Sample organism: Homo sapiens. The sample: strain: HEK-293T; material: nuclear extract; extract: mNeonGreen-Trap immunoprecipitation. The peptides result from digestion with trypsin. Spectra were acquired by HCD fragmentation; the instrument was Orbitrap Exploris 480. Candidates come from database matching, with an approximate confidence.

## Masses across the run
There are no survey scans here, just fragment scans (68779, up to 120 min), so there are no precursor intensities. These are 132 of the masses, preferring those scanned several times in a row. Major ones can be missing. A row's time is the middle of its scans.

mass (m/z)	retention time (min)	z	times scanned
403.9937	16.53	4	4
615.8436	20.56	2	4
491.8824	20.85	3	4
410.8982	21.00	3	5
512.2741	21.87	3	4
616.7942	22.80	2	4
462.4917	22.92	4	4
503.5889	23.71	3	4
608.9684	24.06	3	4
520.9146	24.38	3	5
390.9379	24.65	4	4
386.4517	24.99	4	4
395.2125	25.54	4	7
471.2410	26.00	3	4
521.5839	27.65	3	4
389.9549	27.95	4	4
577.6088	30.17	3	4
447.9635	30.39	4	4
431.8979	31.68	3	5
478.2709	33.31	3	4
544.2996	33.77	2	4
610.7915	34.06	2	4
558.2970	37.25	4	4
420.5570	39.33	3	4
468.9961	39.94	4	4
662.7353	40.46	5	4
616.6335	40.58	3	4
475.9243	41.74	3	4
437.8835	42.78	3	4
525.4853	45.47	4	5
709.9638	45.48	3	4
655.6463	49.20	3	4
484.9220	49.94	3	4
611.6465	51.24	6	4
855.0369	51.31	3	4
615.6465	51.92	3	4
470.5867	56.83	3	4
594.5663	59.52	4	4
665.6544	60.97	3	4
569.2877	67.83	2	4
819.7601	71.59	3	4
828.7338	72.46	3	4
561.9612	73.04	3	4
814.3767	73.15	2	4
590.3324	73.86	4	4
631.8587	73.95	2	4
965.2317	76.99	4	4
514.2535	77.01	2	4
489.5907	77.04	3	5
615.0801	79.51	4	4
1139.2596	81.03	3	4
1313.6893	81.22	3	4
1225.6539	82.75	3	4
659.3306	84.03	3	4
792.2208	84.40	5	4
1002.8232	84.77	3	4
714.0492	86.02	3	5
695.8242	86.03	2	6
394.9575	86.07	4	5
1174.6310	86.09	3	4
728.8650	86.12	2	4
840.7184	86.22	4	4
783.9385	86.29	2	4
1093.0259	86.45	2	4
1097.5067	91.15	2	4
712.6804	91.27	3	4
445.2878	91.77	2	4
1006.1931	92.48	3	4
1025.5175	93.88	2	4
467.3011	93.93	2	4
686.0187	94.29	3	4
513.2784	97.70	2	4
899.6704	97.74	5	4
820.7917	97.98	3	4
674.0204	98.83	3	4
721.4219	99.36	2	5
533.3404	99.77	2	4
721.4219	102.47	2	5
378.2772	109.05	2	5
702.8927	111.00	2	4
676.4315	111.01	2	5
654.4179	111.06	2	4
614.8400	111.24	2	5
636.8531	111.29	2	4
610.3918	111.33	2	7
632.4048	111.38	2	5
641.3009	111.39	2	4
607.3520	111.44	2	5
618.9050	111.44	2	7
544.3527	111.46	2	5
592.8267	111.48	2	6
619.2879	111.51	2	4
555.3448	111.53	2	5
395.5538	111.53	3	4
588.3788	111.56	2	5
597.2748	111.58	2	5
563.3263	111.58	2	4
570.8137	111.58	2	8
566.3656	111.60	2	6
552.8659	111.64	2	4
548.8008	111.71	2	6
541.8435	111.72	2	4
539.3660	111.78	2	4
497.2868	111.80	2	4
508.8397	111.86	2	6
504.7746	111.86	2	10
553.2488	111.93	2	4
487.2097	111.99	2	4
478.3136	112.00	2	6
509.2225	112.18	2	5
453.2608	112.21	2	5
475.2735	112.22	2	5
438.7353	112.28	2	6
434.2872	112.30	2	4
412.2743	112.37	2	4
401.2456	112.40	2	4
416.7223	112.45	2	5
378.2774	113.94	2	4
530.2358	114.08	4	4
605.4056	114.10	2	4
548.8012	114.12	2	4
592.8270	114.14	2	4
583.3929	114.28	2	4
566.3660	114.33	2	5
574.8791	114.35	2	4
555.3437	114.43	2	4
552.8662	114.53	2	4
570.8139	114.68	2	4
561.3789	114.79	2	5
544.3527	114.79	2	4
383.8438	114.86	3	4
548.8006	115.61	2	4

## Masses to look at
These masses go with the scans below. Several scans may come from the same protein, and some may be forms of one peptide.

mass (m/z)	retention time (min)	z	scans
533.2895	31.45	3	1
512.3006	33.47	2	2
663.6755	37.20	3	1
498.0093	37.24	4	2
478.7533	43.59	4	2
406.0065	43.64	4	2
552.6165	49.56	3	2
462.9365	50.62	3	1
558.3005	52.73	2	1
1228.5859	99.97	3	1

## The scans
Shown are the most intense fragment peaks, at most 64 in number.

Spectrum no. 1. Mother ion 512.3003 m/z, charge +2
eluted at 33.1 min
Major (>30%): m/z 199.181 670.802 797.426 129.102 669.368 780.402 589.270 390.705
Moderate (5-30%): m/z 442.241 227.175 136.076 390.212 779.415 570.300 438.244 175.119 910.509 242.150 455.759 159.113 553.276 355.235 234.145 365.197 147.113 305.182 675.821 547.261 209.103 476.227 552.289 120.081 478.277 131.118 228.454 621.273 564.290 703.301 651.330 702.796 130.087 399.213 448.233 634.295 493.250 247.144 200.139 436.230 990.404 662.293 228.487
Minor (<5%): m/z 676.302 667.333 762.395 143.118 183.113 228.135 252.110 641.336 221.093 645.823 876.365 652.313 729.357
Peak labels: none made
Plausible peptides: no confident match

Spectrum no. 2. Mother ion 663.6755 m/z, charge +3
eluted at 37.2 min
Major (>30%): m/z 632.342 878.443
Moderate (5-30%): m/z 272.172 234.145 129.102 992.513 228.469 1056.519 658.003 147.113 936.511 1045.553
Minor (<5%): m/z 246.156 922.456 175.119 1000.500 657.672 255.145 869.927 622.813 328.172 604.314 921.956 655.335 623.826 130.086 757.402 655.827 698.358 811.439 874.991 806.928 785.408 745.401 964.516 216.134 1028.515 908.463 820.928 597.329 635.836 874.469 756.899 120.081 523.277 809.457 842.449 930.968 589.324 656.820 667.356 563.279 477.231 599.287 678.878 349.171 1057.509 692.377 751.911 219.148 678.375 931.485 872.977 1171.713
Peak labels: 147.113 = y1 +K, 234.145 = y2 +S, 349.171 = y3 +D, 477.231 = y5 +GA, 622.813 = y12++, 745.401 = b6, 1045.553 = b9 +SRG, 523.277 = b9++, 635.836 = b11++ +PQ, 692.377 = b12++ +L, 756.899 = b13++ +E, 785.408 = b14++ +G, 820.928 = b15++ +A, 878.443 = b16++ +D, 921.956 = b17++ +S, 129.102 = y1-H2O, 130.086 = y1-NH3, 216.134 = y2-H2O, 869.927 = b16-NH3++, 657.672 = precursor-H2O+++, 658.003 = precursor-NH3+++, 120.081 = immonium F, 757.402 = b13++ iso1, 922.456 = b17++ iso1
Plausible peptides:
- RLQFAESRGPQLEGADSK, probability 99%
From: Centrosomal protein of 290 kDa (CEP290, O15078)

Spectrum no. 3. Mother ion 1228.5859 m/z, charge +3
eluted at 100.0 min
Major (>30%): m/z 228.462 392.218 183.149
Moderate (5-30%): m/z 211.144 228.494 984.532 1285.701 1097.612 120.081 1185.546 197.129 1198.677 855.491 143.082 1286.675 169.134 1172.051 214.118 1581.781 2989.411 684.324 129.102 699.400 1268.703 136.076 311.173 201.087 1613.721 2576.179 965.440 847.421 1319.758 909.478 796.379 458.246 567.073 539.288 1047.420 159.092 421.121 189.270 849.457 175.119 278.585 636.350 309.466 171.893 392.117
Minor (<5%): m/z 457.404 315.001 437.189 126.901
Peak labels: 392.218 = y3 +PIY, 539.288 = y4 +F, 849.457 = y7 +PVN, 699.400 = b6, 855.491 = b8 +GV, 984.532 = b9 +E, 1097.612 = b10 +L, 1198.677 = b11 +T, 1285.701 = b12 +S, 1172.051 = b22-NH3++, 311.173 = int PVN, 120.081 = immonium F, 136.076 = immonium Y
Plausible peptides:
- KLSEQLGVELTSPVAASEEFEDEEESPVNFPIY isolated at M+1, probability 65%
- KLSEQLGVELTSPVAASEEFEDEEESPVN(deam)FPIY, probability 25%
Either deamidation, or the instrument picked a heavier isotope.
From: Centrosomal protein of 290 kDa (CEP290, O15078)

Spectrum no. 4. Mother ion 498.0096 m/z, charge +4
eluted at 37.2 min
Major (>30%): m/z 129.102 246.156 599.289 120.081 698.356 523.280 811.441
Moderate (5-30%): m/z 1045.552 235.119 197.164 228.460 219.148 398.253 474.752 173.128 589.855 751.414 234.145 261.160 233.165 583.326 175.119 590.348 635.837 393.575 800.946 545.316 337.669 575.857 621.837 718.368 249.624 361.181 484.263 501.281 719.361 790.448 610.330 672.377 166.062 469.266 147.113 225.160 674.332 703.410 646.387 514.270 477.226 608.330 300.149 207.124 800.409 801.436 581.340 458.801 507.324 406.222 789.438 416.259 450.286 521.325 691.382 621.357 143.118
The same neutral mass as scan 2, at another charge and at about the same time. Shared peaks include that scan's b9, b9++, b11++, y1, y2 and y5.
Peak labels: 147.113 = y1 +K, 234.145 = y2 +S, 477.226 = y5 +GAD, 719.361 = y7 +LE, 398.253 = b3 +RLQ, 545.316 = b4 +F, 1045.552 = b9, 523.280 = b9++, 635.837 = b11++ +PQ, 129.102 = y1-H2O, 514.270 = b9-H2O++, 120.081 = immonium F
Plausible peptides:
- RLQFAESRGPQLEGADSK, probability 90%
From: Centrosomal protein of 290 kDa (CEP290, O15078)
Probably co-isolated: KIFVGTKGIPHLVTHDAR, 4+, precursor 498.04. Ions: 175.119 = y1, 246.156 = y2, 361.181 = y3, 599.289 = y5, 698.356 = y6, 811.441 = y7

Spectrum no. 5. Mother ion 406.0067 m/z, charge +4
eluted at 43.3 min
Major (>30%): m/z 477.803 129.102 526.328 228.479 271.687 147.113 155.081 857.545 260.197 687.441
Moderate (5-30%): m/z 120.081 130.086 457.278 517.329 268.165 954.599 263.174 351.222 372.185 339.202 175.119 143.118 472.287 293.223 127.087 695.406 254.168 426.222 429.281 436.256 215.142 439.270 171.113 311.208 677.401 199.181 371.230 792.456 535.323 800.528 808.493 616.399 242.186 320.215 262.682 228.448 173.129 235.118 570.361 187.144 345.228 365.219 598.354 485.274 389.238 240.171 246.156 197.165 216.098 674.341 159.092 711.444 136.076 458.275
Peak labels: 147.113 = y1 +K, 260.197 = y2 +L, 389.238 = y3 +E, 517.329 = y4 +K, 616.399 = y5 +V, 687.441 = y6 +A, 800.528 = y7 +L, 857.545 = y8 +G, 429.281 = y8++, 954.599 = y9 +P, 477.803 = y9++, 526.328 = y10++ +P, 351.222 = y10+++, 242.186 = b2 +LK, 457.278 = b4 +QS, 570.361 = b5 +L, 129.102 = y1-H2O, 130.086 = y1-NH3, 371.230 = y3-H2O, 439.270 = b4-H2O, 127.087 = int PG-CO, 143.118 = int GL-CO, 155.081 = int PG, 171.113 = int GL, 216.098 = int QS, 268.165 = int PGL, 339.202 = int PGLA, 365.219 = int LPPG, 436.256 = int PPGLA, 535.323 = int PPGLAV
Plausible peptides:
- LKQSLPPGLAVKELK, probability 99%
From: Large ribosomal subunit protein eL38 (RPL38, P63173)

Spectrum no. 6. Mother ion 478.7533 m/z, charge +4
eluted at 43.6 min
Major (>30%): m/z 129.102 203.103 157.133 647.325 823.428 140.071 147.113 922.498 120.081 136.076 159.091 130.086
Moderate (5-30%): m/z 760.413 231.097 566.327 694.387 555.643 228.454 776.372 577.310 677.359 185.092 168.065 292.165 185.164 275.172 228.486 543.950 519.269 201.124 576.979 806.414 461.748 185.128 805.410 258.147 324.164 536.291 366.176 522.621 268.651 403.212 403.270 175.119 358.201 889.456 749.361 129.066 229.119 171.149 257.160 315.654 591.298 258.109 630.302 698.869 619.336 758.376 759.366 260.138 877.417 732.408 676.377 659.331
Peak labels: 147.113 = y1 +K, 275.172 = y2 +Q, 403.270 = y3 +K, 566.327 = y4 +Y, 694.387 = y5 +Q, 823.428 = y6 +E, 922.498 = y7 +V, 461.748 = y7++, 231.097 = b2 +TE, 749.361 = b6, 877.417 = b7 +Q, 129.102 = y1-H2O, 130.086 = y1-NH3, 257.160 = y2-H2O, 258.147 = y2-NH3, 677.359 = y5-NH3, 805.410 = y6-H2O, 806.414 = y6-NH3, 403.212 = y6-H2O++, 366.176 = b6-H2O++, 203.103 = a2, 201.124 = int VE-CO, 229.119 = int VE, 258.109 = int EQ, 292.165 = int YK, 519.269 = int TRFN, 120.081 = immonium F, 136.076 = immonium Y
Plausible peptides:
- TETRFNQLVEQYKQK, probability 99%
From: RNA-binding protein 28 (RBM28, Q9NW13)

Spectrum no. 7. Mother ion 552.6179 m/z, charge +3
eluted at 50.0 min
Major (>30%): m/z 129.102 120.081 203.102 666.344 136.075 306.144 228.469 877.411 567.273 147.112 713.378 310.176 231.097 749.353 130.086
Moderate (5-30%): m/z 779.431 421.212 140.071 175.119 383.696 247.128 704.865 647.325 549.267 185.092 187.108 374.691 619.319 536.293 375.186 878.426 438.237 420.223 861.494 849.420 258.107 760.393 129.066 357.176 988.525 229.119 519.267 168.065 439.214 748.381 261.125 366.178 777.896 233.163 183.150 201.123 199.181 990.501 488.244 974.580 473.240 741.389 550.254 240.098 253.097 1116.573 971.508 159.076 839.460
Against scan 6, this peptide measures about 256.15 Da lighter. Shared peaks include that scan's b2, b6, b7 and y1. Shifted by that mass: that scan's y4 to 310.176 (y2 here), y5 to 438.237 (y3 here), y6 to 567.273 (y4 here), y7 to 666.344 (y5 here).
Peak labels: 147.112 = y1 +K, 310.176 = y2 +Y, 438.237 = y3 +Q, 567.273 = y4 +E, 666.344 = y5 +V, 779.431 = y6 +L, 713.378 = y11++, 777.896 = y12++ +E, 231.097 = b2 +TE, 488.244 = b4 +TR, 749.353 = b6 +FN, 375.186 = b6++, 877.411 = b7 +Q, 439.214 = b7++, 990.501 = b8 +L, 129.102 = y1-H2O, 130.086 = y1-NH3, 420.223 = y3-H2O, 421.212 = y3-NH3, 549.267 = y4-H2O, 550.254 = y4-NH3, 704.865 = y11-NH3++, 366.178 = b6-H2O++, 536.293 = b9-H2O++, 203.102 = a2, 849.420 = a7, 201.123 = int VE-CO, 229.119 = int VE, 240.098 = int EQ-H2O, 258.107 = int EQ, 357.176 = int VEQ, 519.267 = int TRFN, 120.081 = immonium F, 136.075 = immonium Y
Plausible peptides:
- TETRFNQLVEQYK, probability 99%
From: RNA-binding protein 28 (RBM28, Q9NW13)

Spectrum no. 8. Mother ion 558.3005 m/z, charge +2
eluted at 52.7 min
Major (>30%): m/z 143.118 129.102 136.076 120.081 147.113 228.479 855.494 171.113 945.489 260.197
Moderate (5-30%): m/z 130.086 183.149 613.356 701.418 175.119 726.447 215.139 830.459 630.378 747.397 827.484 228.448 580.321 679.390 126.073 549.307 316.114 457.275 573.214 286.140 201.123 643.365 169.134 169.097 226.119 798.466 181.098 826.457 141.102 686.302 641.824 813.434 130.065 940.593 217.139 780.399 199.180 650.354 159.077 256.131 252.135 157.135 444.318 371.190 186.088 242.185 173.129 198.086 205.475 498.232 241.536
Peak labels: 147.113 = y1 +K, 260.197 = y2 +L, 444.318 = y4 +AL, 630.378 = y6 +AD, 701.418 = y7 +A, 830.459 = y8 +E, 945.489 = y9 +D, 171.113 = b2 +AV, 286.140 = b3 +D, 129.102 = y1-H2O, 130.086 = y1-NH3, 242.185 = y2-H2O, 613.356 = y6-NH3, 813.434 = y8-NH3, 143.118 = a2, 316.114 = int DEA, 371.190 = int ADAL
Plausible peptides:
- AVDEAADALLK, probability 99%
From: MICOS complex subunit MIC60 (IMMT, Q16891)

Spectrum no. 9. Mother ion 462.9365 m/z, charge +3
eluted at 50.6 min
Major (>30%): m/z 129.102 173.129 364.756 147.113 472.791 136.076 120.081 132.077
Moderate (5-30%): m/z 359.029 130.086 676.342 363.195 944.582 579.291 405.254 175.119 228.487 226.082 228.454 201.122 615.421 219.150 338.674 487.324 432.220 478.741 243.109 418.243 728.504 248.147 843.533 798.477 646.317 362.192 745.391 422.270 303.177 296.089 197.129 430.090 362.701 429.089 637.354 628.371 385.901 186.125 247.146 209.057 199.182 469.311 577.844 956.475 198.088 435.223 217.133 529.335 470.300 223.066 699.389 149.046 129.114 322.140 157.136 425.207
Peak labels: 147.113 = y1 +K, 487.324 = y4 +QLV, 615.421 = y5 +K, 728.504 = y6 +L, 364.756 = y6++, 843.533 = y7 +D, 422.270 = y7++, 944.582 = y8 +T, 472.791 = y8++, 529.335 = y9++ +I, 243.109 = b2 +NQ, 129.102 = y1-H2O, 130.086 = y1-NH3, 469.311 = y4-H2O, 470.300 = y4-NH3, 628.371 = y11-NH3++, 226.082 = b2-NH3
Plausible peptides:
- NQSITDLKQLVK, probability 99%
From: Centrosomal protein of 290 kDa (CEP290, O15078)
Probably co-isolated: MRHVISYSLSPFEQR, 4+, precursor 463.24. Ions: 175.119 = y1, 303.177 = y2, 425.207 = b3, 432.220 = y3, 579.291 = y4, 676.342 = y5

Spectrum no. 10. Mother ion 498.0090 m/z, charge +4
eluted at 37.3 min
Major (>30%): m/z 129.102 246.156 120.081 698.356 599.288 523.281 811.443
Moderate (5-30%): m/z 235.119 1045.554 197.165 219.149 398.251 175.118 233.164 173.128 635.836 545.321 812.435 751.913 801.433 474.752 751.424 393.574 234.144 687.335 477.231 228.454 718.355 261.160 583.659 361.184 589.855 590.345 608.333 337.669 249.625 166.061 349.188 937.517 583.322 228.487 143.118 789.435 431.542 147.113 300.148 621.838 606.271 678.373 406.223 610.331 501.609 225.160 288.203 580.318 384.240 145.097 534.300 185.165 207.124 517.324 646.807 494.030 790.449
Same neutral mass as scan 2, in a different charge state and at about the same time. Recurring here: scan 2's b9, b9++, b11++, y1, y2 and y5.
Peak labels: 147.113 = y1 +K, 234.144 = y2 +S, 477.231 = y5 +GAD, 606.271 = y6 +E, 687.335 = y13++, 398.251 = b3 +RLQ, 545.321 = b4 +F, 1045.554 = b9, 523.281 = b9++, 349.188 = b9+++, 635.836 = b11++ +PQ, 129.102 = y1-H2O, 517.324 = a4, 120.081 = immonium F
Plausible peptides:
- RLQFAESRGPQLEGADSK, probability 99%
From: Centrosomal protein of 290 kDa (CEP290, O15078)
Probably co-isolated: KIFVGTKGIPHLVTHDAR, 4+, precursor 498.04. Ions: 175.118 = y1, 246.156 = y2, 361.184 = y3, 599.288 = y5, 698.356 = y6, 811.443 = y7

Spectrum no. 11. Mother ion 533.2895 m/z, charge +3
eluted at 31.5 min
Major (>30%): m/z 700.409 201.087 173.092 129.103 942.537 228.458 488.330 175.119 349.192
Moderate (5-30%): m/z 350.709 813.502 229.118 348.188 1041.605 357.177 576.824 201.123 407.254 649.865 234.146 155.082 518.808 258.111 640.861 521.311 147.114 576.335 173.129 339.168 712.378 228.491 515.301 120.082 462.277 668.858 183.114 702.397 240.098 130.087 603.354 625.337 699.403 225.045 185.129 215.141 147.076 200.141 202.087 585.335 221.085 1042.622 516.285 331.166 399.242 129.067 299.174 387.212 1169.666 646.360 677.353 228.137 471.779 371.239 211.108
Peak labels: 175.119 = y1 +R, 488.330 = y4 +GKK, 603.354 = y5 +D, 700.409 = y6 +P, 350.709 = y6++, 813.502 = y7 +L, 407.254 = y7++, 942.537 = y8 +E, 471.779 = y8++, 1041.605 = y9 +V, 521.311 = y9++, 1169.666 = y10 +Q, 585.335 = y10++, 649.865 = y11++ +E, 699.403 = y12++ +V, 201.087 = b2 +AE, 712.378 = b13++, 576.335 = y10-H2O++, 576.824 = y10-NH3++, 640.861 = y11-H2O++, 173.092 = a2, 200.141 = int QV-CO, 201.123 = int EV-CO, 211.108 = int EV-H2O, 228.137 = int QV, 229.118 = int EV, 240.098 = int EQ-H2O, 258.111 = int EQ, 339.168 = int VEQ-H2O, 357.177 = int VEQ
Plausible peptides:
- AEVEQVELPDGKKR, probability 99%
From: RNA-binding protein 28 (RBM28, Q9NW13)

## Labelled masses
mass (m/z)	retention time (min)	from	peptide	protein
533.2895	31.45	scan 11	AEVEQVELPDGKKR	RBM28
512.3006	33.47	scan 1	unknown	-
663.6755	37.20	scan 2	RLQFAESRGPQLEGADSK	CEP290
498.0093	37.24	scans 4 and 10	RLQFAESRGPQLEGADSK	CEP290
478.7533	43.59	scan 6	TETRFNQLVEQYKQK	RBM28
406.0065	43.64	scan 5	LKQSLPPGLAVKELK	RPL38
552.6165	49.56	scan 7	TETRFNQLVEQYK	RBM28
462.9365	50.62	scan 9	NQSITDLKQLVK	CEP290
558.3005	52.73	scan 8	AVDEAADALLK	IMMT
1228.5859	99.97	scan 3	KLSEQLGVELTSPVAASEEFEDEEESPVNFPIY isolated at M+1 (uncertain)	CEP290

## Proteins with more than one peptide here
- Scans 2, 3, 4, 9 and 10: 3 peptides of Centrosomal protein of 290 kDa (CEP290, O15078). These scans cover residues 2247-2264, 2290-2301 and 2447-2479 of its 2479 residues.
- Scans 6, 7 and 11: 3 peptides of RNA-binding protein 28 (RBM28, Q9NW13). These scans cover residues 654-667 and 726-740 of its 759 residues.